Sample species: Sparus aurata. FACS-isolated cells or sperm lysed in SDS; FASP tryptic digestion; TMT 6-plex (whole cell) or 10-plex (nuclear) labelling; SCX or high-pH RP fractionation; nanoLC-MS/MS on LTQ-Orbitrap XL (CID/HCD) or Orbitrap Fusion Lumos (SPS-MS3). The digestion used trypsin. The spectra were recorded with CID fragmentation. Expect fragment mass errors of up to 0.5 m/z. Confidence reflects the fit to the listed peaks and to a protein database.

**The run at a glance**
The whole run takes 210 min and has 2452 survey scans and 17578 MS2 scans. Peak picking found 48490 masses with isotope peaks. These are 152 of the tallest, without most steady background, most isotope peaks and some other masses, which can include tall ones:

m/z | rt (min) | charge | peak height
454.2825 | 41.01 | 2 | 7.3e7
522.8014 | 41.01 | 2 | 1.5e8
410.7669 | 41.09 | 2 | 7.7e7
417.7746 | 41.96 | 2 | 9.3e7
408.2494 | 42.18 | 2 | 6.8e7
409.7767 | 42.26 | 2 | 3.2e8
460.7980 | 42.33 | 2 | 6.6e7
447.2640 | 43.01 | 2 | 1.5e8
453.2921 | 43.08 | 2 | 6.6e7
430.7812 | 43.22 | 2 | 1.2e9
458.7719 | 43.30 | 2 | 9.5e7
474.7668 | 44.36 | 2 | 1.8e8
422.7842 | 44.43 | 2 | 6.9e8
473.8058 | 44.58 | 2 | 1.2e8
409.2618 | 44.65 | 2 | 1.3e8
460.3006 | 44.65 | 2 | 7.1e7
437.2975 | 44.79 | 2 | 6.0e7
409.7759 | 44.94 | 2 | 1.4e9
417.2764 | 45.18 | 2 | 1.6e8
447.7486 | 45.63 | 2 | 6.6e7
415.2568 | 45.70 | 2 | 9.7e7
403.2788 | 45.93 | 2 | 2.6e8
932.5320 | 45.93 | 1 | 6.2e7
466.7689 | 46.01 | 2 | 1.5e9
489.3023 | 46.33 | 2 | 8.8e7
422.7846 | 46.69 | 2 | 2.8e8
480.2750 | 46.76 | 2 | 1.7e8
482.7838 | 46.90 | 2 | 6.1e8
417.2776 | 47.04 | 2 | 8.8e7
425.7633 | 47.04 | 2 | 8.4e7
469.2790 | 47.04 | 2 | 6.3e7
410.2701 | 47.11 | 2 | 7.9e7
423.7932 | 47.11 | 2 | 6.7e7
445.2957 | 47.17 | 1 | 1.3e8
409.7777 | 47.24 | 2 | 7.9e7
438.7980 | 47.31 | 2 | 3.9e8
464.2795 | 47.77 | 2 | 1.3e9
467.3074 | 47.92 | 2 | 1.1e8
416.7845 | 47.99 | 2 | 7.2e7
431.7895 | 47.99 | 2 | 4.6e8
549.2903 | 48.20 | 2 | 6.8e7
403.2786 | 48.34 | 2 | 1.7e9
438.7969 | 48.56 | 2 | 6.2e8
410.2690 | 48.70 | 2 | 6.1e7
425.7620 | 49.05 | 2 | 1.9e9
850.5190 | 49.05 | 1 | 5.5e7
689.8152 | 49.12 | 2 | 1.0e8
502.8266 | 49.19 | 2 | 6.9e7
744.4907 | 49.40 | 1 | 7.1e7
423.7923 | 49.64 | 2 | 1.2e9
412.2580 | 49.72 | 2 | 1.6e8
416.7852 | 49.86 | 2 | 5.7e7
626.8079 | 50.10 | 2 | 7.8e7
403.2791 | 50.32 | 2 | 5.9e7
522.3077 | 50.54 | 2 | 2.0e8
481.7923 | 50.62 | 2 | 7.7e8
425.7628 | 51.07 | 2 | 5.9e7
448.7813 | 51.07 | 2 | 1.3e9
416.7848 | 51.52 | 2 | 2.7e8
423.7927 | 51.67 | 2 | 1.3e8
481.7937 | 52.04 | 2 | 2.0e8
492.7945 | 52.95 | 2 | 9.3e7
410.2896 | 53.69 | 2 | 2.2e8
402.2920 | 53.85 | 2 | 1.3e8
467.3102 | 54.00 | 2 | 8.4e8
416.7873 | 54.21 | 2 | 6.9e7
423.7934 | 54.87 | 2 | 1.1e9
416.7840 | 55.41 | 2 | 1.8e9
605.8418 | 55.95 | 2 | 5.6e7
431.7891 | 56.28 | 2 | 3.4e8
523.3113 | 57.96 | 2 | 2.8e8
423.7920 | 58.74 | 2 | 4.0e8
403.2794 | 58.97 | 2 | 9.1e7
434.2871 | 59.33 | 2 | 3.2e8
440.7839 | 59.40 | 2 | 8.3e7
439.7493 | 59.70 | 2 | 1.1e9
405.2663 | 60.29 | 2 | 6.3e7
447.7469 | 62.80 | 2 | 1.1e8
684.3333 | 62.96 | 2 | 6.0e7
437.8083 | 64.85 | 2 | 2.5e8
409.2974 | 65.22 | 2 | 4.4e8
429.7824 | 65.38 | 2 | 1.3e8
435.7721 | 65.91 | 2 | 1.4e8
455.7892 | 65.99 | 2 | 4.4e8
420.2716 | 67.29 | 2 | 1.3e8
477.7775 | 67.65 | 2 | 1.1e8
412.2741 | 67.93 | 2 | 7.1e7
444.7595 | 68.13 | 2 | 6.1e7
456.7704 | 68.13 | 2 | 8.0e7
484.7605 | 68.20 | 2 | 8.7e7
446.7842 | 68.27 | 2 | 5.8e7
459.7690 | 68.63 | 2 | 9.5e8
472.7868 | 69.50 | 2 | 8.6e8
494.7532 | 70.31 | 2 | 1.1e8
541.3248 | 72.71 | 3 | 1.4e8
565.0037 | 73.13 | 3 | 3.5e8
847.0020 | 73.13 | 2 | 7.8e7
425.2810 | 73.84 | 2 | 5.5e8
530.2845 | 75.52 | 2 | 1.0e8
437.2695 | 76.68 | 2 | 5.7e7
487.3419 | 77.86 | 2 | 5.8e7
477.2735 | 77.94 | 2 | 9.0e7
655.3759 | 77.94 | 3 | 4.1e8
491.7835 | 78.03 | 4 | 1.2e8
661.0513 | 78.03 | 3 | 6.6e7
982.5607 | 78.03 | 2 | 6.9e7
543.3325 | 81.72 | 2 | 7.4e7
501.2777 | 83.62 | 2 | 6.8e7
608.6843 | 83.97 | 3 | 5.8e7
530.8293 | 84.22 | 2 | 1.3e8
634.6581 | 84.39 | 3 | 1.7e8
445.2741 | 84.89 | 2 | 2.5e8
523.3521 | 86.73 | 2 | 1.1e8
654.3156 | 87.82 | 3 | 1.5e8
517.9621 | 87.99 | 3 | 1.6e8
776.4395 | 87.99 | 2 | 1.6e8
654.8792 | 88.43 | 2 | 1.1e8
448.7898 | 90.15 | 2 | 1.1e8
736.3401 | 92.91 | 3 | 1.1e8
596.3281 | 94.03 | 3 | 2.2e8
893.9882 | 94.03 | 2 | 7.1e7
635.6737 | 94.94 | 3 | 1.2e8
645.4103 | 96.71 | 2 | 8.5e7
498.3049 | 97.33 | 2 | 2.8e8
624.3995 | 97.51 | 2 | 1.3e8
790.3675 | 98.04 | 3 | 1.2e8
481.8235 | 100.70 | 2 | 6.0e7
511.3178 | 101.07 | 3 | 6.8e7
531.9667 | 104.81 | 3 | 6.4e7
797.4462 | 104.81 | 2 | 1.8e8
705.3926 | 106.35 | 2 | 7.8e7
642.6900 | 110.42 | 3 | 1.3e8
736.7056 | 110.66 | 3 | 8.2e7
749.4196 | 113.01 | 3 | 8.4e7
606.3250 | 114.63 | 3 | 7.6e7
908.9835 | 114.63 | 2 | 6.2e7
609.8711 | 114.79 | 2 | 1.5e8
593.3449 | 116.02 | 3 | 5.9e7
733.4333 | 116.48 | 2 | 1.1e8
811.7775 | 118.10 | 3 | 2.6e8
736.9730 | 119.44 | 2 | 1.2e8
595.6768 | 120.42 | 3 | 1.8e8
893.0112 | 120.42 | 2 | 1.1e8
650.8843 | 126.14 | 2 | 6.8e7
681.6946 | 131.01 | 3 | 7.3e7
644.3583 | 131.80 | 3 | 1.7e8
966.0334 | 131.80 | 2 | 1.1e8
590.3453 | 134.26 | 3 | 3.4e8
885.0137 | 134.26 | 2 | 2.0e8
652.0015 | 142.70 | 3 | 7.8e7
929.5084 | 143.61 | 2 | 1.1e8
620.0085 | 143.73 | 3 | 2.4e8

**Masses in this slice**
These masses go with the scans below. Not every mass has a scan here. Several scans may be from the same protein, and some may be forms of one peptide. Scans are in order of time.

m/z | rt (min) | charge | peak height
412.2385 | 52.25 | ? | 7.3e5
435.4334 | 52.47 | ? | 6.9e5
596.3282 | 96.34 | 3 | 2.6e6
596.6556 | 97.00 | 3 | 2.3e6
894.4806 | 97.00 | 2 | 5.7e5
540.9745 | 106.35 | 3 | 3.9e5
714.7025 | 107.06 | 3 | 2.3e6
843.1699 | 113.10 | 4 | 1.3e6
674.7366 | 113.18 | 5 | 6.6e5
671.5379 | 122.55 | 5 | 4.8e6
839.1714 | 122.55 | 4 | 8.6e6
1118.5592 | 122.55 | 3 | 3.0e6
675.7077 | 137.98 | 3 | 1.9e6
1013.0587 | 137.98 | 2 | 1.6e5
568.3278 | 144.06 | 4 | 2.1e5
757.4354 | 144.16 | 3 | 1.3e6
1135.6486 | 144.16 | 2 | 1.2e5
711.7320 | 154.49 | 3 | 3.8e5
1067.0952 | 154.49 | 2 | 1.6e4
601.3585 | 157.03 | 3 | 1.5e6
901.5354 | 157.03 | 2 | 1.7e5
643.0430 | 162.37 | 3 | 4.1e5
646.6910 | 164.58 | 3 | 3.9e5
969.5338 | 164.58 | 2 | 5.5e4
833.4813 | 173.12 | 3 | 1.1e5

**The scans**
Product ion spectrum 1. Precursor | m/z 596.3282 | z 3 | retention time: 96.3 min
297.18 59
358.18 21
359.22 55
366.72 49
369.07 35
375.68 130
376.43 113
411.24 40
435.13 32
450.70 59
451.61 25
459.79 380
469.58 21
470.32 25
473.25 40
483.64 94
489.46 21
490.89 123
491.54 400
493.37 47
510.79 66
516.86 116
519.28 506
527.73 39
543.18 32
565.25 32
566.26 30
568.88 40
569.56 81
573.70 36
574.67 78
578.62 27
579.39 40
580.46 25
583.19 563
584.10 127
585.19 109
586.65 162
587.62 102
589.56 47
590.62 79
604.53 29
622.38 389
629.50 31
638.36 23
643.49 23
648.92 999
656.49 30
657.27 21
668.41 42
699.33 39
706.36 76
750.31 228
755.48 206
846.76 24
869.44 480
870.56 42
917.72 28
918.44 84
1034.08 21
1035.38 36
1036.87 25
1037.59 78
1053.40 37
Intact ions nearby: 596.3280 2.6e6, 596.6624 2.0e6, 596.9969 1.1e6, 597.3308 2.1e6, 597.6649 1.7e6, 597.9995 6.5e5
Fragment assignments:
ion	m/z
y2	491.54
y3	622.38
y4	750.31
y4²⁺	375.68
y6	918.44
y6²⁺	459.79
y7²⁺	516.86
b3	569.56
b4	656.49
b5	755.48
b6	869.44
b7²⁺	483.64
b8	1037.59
b8²⁺	519.28
b9²⁺	583.19
b10²⁺	648.92
b4-H2O	638.36
b6+i	870.56
Possible peptides:
1) [+229.1629]-EPISVNPAQMDK[+229.1629] | 99%

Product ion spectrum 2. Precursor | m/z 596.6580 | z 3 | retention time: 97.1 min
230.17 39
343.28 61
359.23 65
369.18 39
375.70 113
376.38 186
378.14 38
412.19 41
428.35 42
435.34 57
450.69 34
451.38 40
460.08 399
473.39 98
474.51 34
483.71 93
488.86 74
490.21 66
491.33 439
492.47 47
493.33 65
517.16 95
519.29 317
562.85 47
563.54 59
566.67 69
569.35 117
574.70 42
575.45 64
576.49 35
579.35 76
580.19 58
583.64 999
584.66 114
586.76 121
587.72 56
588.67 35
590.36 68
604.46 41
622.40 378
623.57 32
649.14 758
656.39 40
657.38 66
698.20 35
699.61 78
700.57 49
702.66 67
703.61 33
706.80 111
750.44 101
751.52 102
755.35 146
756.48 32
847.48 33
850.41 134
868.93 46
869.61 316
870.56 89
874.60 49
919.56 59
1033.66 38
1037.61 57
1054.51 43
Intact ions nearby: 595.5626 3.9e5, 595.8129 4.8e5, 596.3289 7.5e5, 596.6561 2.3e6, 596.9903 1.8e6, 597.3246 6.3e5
Against scan 1, the neutral mass is about 0.99 Da heavier. Shared peaks include scan 1's b8, b8²⁺, b9²⁺, b10²⁺, y2, y3, y6²⁺ and y7²⁺.
Fragment assignments:
ion	m/z
y1	376.38
y2	491.33
y3	622.40
y4	751.52
y6	919.56
y6²⁺	460.08
y7	1033.66
y7²⁺	517.16
b1	359.23
b3	569.35
b4	656.39
b5	755.35
b6	869.61
b6²⁺	435.34
b7²⁺	483.71
b8	1037.61
b8²⁺	519.29
b9²⁺	583.64
b10²⁺	649.14
y2-H2O	473.39
y3-H2O	604.46
a2	428.35
y2-H2O+i	474.51
y2+i	492.47
y3+i	623.57
b5+i	756.48
b6+i	870.56
Possible peptides:
1) [+229.1629]-EPISVNPAQ[+0.9840]MDK[+229.1629] | 95%

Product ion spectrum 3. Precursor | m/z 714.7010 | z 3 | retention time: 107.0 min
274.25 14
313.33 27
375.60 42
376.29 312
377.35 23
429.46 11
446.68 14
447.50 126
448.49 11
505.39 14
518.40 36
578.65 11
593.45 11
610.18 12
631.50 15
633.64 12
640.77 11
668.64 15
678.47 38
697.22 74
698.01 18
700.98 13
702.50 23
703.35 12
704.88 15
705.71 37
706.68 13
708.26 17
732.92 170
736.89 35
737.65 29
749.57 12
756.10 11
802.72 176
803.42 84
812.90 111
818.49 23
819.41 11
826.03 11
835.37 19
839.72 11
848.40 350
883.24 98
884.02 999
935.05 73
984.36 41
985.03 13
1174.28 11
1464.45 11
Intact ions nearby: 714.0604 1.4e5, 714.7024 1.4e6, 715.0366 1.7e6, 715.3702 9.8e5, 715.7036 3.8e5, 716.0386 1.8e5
Fragment assignments:
ion	m/z
y1	376.29
y2	447.50
y3	518.40
y4	678.47
y5²⁺	375.60
b10²⁺	697.22
b11²⁺	732.92
b12²⁺	812.90
b13²⁺	848.40
b14²⁺	884.02
y1+i	377.35
y2+i	448.49
Possible peptides:
1) [+229.1629]-DFTPVC[+57.0215]TTELAC[+57.0215]AAK[+229.1629] | 90%

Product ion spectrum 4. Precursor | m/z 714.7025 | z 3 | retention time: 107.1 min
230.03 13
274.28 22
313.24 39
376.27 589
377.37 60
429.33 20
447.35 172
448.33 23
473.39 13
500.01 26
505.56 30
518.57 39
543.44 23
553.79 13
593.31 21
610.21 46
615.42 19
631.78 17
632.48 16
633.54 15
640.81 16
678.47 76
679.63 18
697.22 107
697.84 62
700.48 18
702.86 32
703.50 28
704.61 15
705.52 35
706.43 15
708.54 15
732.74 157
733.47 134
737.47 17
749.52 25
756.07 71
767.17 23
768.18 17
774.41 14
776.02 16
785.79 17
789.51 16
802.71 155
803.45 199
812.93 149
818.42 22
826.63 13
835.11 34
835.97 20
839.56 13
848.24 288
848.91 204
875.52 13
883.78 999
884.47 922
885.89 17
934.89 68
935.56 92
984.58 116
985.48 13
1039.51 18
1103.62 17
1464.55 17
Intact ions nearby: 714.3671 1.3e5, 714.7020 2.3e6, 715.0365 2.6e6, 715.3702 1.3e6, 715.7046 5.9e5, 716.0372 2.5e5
The same precursor as scan 3 and at about the same time. Shared peaks include that scan's b11²⁺, b12²⁺, b13²⁺, b14²⁺, y1, y2, y3 and y4.
Fragment assignments:
ion	m/z
y1	376.27
y2	447.35
y3	518.57
y4	678.47
y5	749.52
b3	593.31
b10²⁺	697.22
b11²⁺	732.74
b12²⁺	812.93
b13²⁺	848.24
b14²⁺	883.78
y1+i	377.37
y2+i	448.33
y4+i	679.63
Possible peptides:
1) [+229.1629]-DFTPVC[+57.0215]TTELAC[+57.0215]AAK[+229.1629] | 99%

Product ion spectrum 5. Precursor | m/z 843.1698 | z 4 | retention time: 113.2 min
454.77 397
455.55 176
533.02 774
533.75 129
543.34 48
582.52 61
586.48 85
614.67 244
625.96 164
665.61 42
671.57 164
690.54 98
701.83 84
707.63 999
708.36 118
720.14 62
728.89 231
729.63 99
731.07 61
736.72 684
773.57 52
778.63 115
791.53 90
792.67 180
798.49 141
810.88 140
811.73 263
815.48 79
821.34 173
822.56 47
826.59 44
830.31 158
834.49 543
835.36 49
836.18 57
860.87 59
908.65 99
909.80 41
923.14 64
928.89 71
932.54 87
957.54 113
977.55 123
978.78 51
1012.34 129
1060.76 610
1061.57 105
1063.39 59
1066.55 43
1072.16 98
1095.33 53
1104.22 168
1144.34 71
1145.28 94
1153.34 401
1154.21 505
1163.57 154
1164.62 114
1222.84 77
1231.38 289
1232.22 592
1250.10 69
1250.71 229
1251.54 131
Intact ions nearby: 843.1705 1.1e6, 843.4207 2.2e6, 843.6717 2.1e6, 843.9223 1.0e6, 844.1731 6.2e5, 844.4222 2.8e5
Fragment assignments:
ion	m/z
y3	586.48
y5	811.73
y6	908.65
y6²⁺	454.77
y7²⁺	533.02
y8²⁺	614.67
y9²⁺	671.57
y11²⁺	778.63
y14²⁺	1012.34
y15²⁺	1060.76
y15³⁺	707.63
y16²⁺	1104.22
y16³⁺	736.72
b3	543.34
b4	690.54
b5	791.53
b7	977.55
b9	1163.57
b10	1250.71
b13²⁺	834.49
b15²⁺	957.54
b17²⁺	1072.16
b18²⁺	1153.34
y13-H2O²⁺	923.14
y6+i	909.80
b9+i	1164.62
b10+i	1251.54
Possible peptides:
1) [+229.1629]-SLLFTGEGESPC[+57.0215]C[+57.0215]M[+15.9949]VDNYRPPQPLK[+229.1629] | 99%

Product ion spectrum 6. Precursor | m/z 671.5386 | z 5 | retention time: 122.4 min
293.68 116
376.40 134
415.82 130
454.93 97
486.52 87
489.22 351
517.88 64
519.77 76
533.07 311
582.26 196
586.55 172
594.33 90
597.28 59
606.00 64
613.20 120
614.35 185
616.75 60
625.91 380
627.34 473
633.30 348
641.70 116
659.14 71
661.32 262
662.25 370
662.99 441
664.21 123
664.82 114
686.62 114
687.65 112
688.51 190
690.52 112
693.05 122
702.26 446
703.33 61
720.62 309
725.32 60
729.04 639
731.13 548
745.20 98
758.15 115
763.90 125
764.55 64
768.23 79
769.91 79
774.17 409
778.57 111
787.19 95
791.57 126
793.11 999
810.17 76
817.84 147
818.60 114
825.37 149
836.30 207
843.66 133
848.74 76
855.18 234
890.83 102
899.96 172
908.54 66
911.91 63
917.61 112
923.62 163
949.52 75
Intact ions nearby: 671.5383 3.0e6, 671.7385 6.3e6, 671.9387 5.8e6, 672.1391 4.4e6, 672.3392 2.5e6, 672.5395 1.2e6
Relative to scan 5, the neutral mass is about 15.99 Da lighter. The peaks in common include that scan's b4, b5, y3, y6, y6²⁺, y7²⁺ and y11²⁺. Shifted by that mass, divided by the ion's charge: that scan's y15³⁺ to 702.26, y16³⁺ to 731.13.
Fragment assignments:
ion	m/z
y1	376.40
y2	489.22
y3	586.55
y6	908.54
y6²⁺	454.93
y7²⁺	533.07
y10²⁺	729.04
y11²⁺	778.57
y15³⁺	702.26
y16³⁺	731.13
y17³⁺	774.17
y18³⁺	793.11
b4	690.52
b5	791.57
b6	848.74
b14²⁺	899.96
Possible peptides:
1) [+229.1629]-SLLFTGEGESPC[+57.0215]C[+57.0215]MVDNYRPPQPLK[+229.1629] | 99%

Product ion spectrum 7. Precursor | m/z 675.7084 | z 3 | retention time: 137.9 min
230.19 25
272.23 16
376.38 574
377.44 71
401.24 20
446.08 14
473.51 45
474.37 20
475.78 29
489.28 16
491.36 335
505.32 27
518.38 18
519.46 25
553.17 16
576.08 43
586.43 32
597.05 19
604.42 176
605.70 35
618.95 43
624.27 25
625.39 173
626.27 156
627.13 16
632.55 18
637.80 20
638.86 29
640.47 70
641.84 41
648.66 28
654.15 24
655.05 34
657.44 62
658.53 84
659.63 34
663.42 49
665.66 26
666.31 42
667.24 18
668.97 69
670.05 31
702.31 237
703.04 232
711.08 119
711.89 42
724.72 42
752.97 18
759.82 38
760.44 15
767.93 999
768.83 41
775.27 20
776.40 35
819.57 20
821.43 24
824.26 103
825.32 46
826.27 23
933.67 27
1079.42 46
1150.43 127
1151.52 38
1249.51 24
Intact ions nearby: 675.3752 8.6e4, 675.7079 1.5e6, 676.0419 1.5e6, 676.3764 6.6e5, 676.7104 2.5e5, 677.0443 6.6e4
Fragment assignments:
ion	m/z
y1	376.38
y2	491.36
y3	604.42
b4	658.53
b5	821.43
b7	1079.42
b8	1150.43
b8²⁺	576.08
b9	1249.51
b9²⁺	625.39
b11²⁺	711.08
b12²⁺	767.93
y3-H2O	586.43
y4-H2O	657.44
b4-H2O	640.47
b11-H2O²⁺	702.31
y1+i	377.44
b4+i	659.63
b8+i	1151.52
Possible peptides:
1) [+229.1629]-LISDYEEAVTAIDK[+229.1629] | 99%

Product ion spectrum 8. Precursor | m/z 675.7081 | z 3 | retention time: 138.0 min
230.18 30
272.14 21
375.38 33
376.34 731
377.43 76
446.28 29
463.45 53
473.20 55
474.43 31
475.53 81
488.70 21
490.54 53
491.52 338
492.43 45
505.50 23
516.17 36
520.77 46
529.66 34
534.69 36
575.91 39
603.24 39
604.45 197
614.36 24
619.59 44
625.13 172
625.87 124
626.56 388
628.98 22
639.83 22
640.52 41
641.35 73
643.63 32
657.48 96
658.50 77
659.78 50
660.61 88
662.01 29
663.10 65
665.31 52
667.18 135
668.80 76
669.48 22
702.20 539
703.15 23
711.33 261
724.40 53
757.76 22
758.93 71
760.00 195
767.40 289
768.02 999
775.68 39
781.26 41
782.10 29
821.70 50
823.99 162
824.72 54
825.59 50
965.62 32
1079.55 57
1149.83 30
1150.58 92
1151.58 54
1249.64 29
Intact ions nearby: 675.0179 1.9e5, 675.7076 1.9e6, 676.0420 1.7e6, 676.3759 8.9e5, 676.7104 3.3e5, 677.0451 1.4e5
Same precursor as scan 7 and at about the same time. The peaks in common include scan 7's b8²⁺, b9, b9²⁺, b11²⁺, b12²⁺, y1, y2 and y3.
Fragment assignments:
ion	m/z
y1	376.34
y2	491.52
y3	604.45
b5	821.70
b7	1079.55
b8	1150.58
b8²⁺	575.91
b9	1249.64
b9²⁺	625.13
b11²⁺	711.33
b12²⁺	768.02
y4-H2O	657.48
b4-H2O	640.52
b10-H2O²⁺	667.18
b11-H2O²⁺	702.20
y1+i	377.43
y2+i	492.43
b8+i	1151.58
Possible peptides:
1) [+229.1629]-LISDYEEAVTAIDK[+229.1629] | 99%

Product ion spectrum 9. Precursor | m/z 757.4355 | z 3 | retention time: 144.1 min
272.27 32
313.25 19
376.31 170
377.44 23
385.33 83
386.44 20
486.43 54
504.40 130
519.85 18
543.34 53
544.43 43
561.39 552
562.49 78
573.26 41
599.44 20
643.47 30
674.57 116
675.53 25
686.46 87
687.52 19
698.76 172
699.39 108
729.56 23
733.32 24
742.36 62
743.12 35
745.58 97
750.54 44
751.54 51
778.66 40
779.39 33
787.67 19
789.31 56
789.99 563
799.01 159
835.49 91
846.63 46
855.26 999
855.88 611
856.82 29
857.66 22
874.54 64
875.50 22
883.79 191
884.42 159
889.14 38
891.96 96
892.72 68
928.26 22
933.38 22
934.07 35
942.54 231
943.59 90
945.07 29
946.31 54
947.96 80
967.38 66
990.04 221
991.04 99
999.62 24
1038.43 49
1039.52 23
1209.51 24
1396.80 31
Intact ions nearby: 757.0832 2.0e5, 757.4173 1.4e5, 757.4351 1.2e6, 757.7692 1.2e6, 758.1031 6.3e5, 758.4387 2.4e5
Fragment assignments:
ion	m/z
y1	376.31
y2	504.40
y3	561.39
y4	674.57
y6	874.54
b4	686.46
b12	1396.80
b12²⁺	698.76
b13²⁺	742.36
b14²⁺	799.01
b15²⁺	855.26
b16²⁺	883.79
y2-H2O	486.43
y3-H2O	543.34
y11-H2O²⁺	643.47
b14-H2O²⁺	789.99
b15-H2O²⁺	846.63
y1+i	377.44
y3+i	562.49
y4+i	675.53
b4+i	687.52
y6+i	875.50
Possible peptides:
1) [+229.1629]-EDVLPALASDGVSLLGQK[+229.1629] | 99%

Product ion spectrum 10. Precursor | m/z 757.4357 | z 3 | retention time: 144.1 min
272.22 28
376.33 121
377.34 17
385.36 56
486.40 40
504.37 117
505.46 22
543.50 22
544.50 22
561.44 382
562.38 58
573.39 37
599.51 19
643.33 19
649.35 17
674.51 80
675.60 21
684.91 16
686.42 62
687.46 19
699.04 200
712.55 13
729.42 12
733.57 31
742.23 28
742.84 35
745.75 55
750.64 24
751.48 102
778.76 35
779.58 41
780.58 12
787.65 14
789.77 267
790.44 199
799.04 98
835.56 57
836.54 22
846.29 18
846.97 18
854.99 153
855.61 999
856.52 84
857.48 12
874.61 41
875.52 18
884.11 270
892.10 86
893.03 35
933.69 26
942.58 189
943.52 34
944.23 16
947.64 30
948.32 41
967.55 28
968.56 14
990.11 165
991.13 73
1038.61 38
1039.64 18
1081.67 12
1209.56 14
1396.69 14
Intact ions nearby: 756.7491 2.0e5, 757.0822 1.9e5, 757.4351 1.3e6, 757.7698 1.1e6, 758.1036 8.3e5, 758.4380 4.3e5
The same precursor as scan 9 and at about the same time. Shared peaks include that scan's b14²⁺, b15²⁺, b16²⁺, y1, y2, y3, y4 and y6.
Fragment assignments:
ion	m/z
y1	376.33
y2	504.37
y3	561.44
y4	674.51
y6	874.61
b4	686.42
b7	967.55
b8	1038.61
b12²⁺	699.04
b14²⁺	799.04
b15²⁺	855.61
b16²⁺	884.11
y2-H2O	486.40
y17-H2O²⁺	947.64
b13-H2O²⁺	733.57
precursor-H2O³⁺	751.48
y1+i	377.34
y2+i	505.46
y3+i	562.38
y4+i	675.60
b4+i	687.46
y6+i	875.52
b7+i	968.56
b8+i	1039.64
Possible peptides:
1) [+229.1629]-EDVLPALASDGVSLLGQK[+229.1629] | 99%

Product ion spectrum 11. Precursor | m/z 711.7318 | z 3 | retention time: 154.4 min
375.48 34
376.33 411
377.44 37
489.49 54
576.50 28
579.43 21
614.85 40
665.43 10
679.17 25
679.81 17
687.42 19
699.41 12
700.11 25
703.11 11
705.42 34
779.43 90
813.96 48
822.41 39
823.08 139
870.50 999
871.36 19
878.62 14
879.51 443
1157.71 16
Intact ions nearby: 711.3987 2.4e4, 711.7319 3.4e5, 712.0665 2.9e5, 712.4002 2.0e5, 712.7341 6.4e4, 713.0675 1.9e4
Fragment assignments:
ion	m/z
y1	376.33
y2	489.49
y3	576.50
y4	705.42
b8	1157.71
b8²⁺	579.43
b9²⁺	614.85
b12²⁺	779.43
b14²⁺	879.51
b13-H2O²⁺	813.96
b14-H2O²⁺	870.50
b13²⁺ or y13-H2O²⁺	823.08
y1+i	377.44
Possible peptides:
1) [+229.1629]-LQLIMEAEAEAESIK[+229.1629] | 90%

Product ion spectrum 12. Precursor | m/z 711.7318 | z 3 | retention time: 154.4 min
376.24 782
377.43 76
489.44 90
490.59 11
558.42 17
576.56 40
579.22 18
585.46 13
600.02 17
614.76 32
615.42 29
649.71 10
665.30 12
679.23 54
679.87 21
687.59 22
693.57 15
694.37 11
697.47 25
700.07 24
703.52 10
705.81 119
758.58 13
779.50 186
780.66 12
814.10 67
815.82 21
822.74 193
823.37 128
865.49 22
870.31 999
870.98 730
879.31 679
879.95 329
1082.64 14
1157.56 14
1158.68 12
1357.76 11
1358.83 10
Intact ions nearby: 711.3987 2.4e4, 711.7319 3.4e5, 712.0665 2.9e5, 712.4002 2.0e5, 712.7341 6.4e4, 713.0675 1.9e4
Same precursor as scan 11 and at about the same time. Shared peaks include scan 11's b9²⁺, b12²⁺, b14²⁺, y1, y2 and y3.
Fragment assignments:
ion	m/z
y1	376.24
y2	489.44
y3	576.56
b4	697.47
b9²⁺	614.76
b10	1357.76
b12²⁺	779.50
b14²⁺	879.31
y4-H2O	687.59
b13-H2O²⁺	814.10
b14-H2O²⁺	870.31
b13²⁺ or y13-H2O²⁺	823.37
y1+i	377.43
y2+i	490.59
b10+i	1358.83
Possible peptides:
1) [+229.1629]-LQLIMEAEAEAESIK[+229.1629] | 99%

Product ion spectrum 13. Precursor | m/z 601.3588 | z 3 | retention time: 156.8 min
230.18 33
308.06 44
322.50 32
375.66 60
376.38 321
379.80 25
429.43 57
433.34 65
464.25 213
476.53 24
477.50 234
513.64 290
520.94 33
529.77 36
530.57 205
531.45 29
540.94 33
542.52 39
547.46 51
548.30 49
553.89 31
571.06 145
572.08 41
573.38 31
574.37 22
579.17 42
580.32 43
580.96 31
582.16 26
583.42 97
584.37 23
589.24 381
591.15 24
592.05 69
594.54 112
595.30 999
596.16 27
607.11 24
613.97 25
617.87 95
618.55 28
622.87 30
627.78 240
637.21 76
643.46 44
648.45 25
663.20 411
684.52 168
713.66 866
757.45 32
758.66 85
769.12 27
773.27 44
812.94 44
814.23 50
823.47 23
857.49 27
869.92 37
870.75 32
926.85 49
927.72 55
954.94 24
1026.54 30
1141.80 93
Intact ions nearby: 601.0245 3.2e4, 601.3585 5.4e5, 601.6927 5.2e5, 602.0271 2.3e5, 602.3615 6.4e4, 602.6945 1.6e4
Fragment assignments:
ion	m/z
y1	376.38
y2	477.50
b6	927.72
b6²⁺	464.25
b8	1141.80
b9²⁺	627.78
b10²⁺	663.20
y3-H2O	530.57
y5-H2O	758.66
precursor-H2O³⁺	595.30
Possible peptides:
1) [+229.1629]-DIVEQIVDLATK[+229.1629] | 99%

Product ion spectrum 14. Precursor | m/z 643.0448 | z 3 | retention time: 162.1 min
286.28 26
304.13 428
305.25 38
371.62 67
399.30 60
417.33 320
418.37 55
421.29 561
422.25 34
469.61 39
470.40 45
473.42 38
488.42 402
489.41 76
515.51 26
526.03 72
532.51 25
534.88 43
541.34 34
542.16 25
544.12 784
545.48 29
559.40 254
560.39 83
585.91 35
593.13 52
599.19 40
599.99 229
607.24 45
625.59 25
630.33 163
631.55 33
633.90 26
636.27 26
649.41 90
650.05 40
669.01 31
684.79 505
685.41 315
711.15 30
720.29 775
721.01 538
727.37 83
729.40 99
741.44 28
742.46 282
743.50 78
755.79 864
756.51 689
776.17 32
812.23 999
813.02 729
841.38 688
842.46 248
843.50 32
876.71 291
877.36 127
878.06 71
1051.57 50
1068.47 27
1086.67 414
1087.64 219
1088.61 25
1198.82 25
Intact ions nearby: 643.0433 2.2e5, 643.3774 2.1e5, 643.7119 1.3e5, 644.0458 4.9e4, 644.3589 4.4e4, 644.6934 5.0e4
Fragment assignments:
ion	m/z
y2	304.13
y3	417.33
y4	488.42
y5	559.40
y6	630.33
y7	729.40
y8	876.71
y10	1086.67
y10²⁺	544.12
b3	515.51
b5	742.46
b6	841.38
b8	1051.57
b9	1198.82
b9²⁺	599.99
b10²⁺	649.41
b11²⁺	684.79
b12²⁺	720.29
b15²⁺	877.36
y2-H2O	286.28
y3-H2O	399.30
y5-H2O	541.34
b14²⁺ or y15-H2O²⁺	812.23
y3+i	418.37
y4+i	489.41
y5+i	560.39
b5+i	743.50
b6+i	842.46
y10+i	1087.64
Possible peptides:
1) [+229.1629]-GIDQVVPLFVAAALER | 99%

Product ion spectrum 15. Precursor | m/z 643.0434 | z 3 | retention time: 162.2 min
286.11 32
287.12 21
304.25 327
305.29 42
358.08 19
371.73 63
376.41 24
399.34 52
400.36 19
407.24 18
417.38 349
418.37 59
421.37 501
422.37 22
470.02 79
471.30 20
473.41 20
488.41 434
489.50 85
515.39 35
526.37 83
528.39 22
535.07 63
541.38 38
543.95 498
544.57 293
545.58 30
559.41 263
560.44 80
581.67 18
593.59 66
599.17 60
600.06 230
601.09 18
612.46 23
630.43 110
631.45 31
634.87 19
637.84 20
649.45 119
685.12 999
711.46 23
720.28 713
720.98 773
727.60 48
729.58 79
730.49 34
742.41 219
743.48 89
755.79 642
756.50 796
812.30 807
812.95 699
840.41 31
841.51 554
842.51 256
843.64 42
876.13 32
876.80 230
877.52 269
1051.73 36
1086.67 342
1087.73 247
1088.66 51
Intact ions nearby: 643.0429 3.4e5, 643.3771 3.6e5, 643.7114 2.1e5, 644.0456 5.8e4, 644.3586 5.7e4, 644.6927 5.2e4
The same precursor as scan 14 and at about the same time. The peaks in common include that scan's y2, y3, y4, y5, y6, y7, y10 and y10²⁺.
Fragment assignments:
ion	m/z
y2	304.25
y3	417.38
y4	488.41
y5	559.41
y6	630.43
y7	729.58
y10	1086.67
y10²⁺	543.95
y11²⁺	593.59
b3	515.39
b5	742.41
b6	841.51
b6²⁺	421.37
b8	1051.73
b8²⁺	526.37
b9²⁺	600.06
b10²⁺	649.45
b11²⁺	685.12
b12²⁺	720.28
b14²⁺	812.95
y3-H2O	399.34
y5-H2O	541.38
y6-H2O	612.46
b13²⁺ or y14-H2O²⁺	755.79
y3+i	418.37
y4+i	489.50
y5+i	560.44
y6+i	631.45
y7+i	730.49
b5+i	743.48
b6+i	842.51
y10+i	1087.73
Possible peptides:
1) [+229.1629]-GIDQVVPLFVAAALER | 99%

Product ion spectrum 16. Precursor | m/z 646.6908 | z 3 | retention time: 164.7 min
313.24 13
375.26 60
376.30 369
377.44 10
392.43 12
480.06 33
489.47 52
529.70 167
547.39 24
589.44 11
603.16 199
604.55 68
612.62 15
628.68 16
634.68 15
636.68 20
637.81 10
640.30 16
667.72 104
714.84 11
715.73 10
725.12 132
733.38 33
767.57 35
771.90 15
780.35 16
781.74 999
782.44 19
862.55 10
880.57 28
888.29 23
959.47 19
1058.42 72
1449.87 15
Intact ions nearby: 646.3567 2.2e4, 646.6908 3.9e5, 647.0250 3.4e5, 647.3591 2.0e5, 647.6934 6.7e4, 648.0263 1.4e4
Fragment assignments:
ion	m/z
y1	376.30
y2	489.47
y3	604.55
y4	733.38
y5	880.57
b3	547.39
b6	888.29
b7	959.47
b8	1058.42
b8²⁺	529.70
b9²⁺	603.16
b10²⁺	667.72
b11²⁺	725.12
b12²⁺	781.74
y1+i	377.44
Possible peptides:
1) [+229.1629]-ADMVIEAVFEDIK[+229.1629] | 99%

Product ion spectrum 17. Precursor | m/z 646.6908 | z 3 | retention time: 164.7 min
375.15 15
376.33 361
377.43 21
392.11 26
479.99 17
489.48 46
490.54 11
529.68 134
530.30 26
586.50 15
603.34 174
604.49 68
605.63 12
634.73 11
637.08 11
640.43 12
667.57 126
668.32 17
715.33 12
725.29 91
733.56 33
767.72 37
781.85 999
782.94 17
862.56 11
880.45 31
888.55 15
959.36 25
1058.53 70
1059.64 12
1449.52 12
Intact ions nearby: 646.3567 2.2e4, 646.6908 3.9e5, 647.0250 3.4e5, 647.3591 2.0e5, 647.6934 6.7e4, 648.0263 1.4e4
The same precursor as scan 16 and at about the same time. Shared peaks include scan 16's b9²⁺, b10²⁺, b11²⁺, b12²⁺, y1, y2, y4 and y5.
Fragment assignments:
ion	m/z
y1	376.33
y2	489.48
y4	733.56
y5	880.45
b6	888.55
b7	959.36
b8	1058.53
b8²⁺	529.68
b9²⁺	603.34
b10²⁺	667.57
b11²⁺	725.29
b12²⁺	781.85
y1+i	377.43
y2+i	490.54
b8+i	1059.64
Possible peptides:
1) [+229.1629]-ADMVIEAVFEDIK[+229.1629] | 99%

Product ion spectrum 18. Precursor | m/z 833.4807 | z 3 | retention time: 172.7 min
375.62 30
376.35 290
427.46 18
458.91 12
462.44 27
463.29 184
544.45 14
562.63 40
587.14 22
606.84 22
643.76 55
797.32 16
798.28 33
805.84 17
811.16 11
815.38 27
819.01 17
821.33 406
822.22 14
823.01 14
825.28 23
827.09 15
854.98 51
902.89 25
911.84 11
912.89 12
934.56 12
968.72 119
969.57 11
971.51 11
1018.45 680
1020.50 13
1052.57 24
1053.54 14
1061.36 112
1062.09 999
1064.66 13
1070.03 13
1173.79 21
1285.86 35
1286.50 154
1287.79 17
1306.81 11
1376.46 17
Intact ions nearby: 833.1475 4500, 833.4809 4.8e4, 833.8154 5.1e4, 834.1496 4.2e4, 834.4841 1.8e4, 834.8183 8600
Fragment assignments:
ion	m/z
y1	376.35
y2	463.29
y3	562.63
y9²⁺	606.84
b8	1173.79
b9	1286.50
b9²⁺	643.76
b13²⁺	854.98
b15²⁺	968.72
b16²⁺	1018.45
b17²⁺	1062.09
Possible peptides:
1) [+229.1629]-QQC[+57.0215]LDLDAIPVLLDLVSK[+229.1629] | 90%

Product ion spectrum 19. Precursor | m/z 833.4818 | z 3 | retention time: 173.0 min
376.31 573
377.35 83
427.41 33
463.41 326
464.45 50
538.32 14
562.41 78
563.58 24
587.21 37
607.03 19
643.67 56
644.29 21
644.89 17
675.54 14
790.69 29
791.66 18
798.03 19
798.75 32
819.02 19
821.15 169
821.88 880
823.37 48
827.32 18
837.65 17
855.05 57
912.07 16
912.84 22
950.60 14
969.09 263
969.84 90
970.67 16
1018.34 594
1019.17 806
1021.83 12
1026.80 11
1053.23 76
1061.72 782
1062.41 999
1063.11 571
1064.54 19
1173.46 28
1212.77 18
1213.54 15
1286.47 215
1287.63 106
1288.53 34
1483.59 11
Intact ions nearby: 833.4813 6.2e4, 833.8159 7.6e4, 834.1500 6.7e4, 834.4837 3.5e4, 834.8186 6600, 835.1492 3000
The same precursor as scan 18 and at about the same time. Shared peaks include scan 18's b9²⁺, b13²⁺, b15²⁺, b16²⁺, b17²⁺, y1, y2 and y3.
Fragment assignments:
ion	m/z
y1	376.31
y2	463.41
y3	562.41
y5	790.69
y9	1212.77
b8	1173.46
b9	1286.47
b9²⁺	643.67
b12²⁺	798.75
b13²⁺	855.05
b14²⁺	912.84
b15²⁺	969.09
b16²⁺	1018.34
b17²⁺	1062.41
b17-H2O²⁺	1053.23
y1+i	377.35
y2+i	464.45
y3+i	563.58
y5+i	791.66
b9+i	1287.63
Possible peptides:
1) [+229.1629]-QQC[+57.0215]LDLDAIPVLLDLVSK[+229.1629] | 90%

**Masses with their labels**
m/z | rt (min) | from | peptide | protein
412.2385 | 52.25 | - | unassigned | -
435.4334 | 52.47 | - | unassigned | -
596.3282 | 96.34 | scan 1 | [+229.1629]-EPISVNPAQMDK[+229.1629] | cahz
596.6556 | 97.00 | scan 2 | [+229.1629]-EPISVNPAQ[+0.9840]MDK[+229.1629] | cahz
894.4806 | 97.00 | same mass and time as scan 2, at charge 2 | [+229.1629]-EPISVNPAQ[+0.9840]MDK[+229.1629] | cahz
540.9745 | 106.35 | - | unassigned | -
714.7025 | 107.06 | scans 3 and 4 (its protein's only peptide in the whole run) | [+229.1629]-DFTPVC[+57.0215]TTELAC[+57.0215]AAK[+229.1629] | prdx6 (rests on one peptide)
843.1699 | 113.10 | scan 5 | [+229.1629]-SLLFTGEGESPC[+57.0215]C[+57.0215]M[+15.9949]VDNYRPPQPLK[+229.1629] | cahz
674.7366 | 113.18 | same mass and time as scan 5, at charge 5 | [+229.1629]-SLLFTGEGESPC[+57.0215]C[+57.0215]M[+15.9949]VDNYRPPQPLK[+229.1629] | cahz
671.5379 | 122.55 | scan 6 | [+229.1629]-SLLFTGEGESPC[+57.0215]C[+57.0215]MVDNYRPPQPLK[+229.1629] | cahz
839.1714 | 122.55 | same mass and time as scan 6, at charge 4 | [+229.1629]-SLLFTGEGESPC[+57.0215]C[+57.0215]MVDNYRPPQPLK[+229.1629] | cahz
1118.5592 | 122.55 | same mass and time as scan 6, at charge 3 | [+229.1629]-SLLFTGEGESPC[+57.0215]C[+57.0215]MVDNYRPPQPLK[+229.1629] | cahz
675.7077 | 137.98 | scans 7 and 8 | [+229.1629]-LISDYEEAVTAIDK[+229.1629] | spef2
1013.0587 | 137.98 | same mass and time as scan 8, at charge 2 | [+229.1629]-LISDYEEAVTAIDK[+229.1629] | spef2
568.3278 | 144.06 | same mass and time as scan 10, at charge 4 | [+229.1629]-EDVLPALASDGVSLLGQK[+229.1629] | rsph14
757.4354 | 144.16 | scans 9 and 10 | [+229.1629]-EDVLPALASDGVSLLGQK[+229.1629] | rsph14
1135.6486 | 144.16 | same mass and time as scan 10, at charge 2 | [+229.1629]-EDVLPALASDGVSLLGQK[+229.1629] | rsph14
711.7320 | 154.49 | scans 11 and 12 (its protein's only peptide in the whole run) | [+229.1629]-LQLIMEAEAEAESIK[+229.1629] | FLOT1 (rests on one peptide)
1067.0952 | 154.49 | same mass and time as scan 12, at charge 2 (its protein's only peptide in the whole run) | [+229.1629]-LQLIMEAEAEAESIK[+229.1629] | FLOT1 (rests on one peptide)
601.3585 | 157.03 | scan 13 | [+229.1629]-DIVEQIVDLATK[+229.1629] | spef2
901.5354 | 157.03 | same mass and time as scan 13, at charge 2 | [+229.1629]-DIVEQIVDLATK[+229.1629] | spef2
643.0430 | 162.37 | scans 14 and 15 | [+229.1629]-GIDQVVPLFVAAALER | IPO7
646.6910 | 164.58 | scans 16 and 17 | [+229.1629]-ADMVIEAVFEDIK[+229.1629] | HADHA
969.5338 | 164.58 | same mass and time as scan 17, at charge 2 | [+229.1629]-ADMVIEAVFEDIK[+229.1629] | HADHA
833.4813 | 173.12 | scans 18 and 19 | [+229.1629]-QQC[+57.0215]LDLDAIPVLLDLVSK[+229.1629] | rsph14

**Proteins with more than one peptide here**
- Scans 1, 2, 5 and 6: 2 peptides of Carbonic anhydrase (cahz, A0A671VMP8). These scans cover residues 213-224 and 227-251 of its 273 residues.
- Scans 7, 8 and 13: 2 peptides of Sperm flagellar 2 (spef2, A0A671UDH7). These scans cover residues 424-435 and 1134-1147 of its 1672 residues.
- Scans 9, 10, 18 and 19: 2 peptides of Dynein axonemal assembly factor 5 TPR repeats domain-containing protein (rsph14, A0A671UL82). These scans cover residues 172-189 and 257-274 of its 341 residues.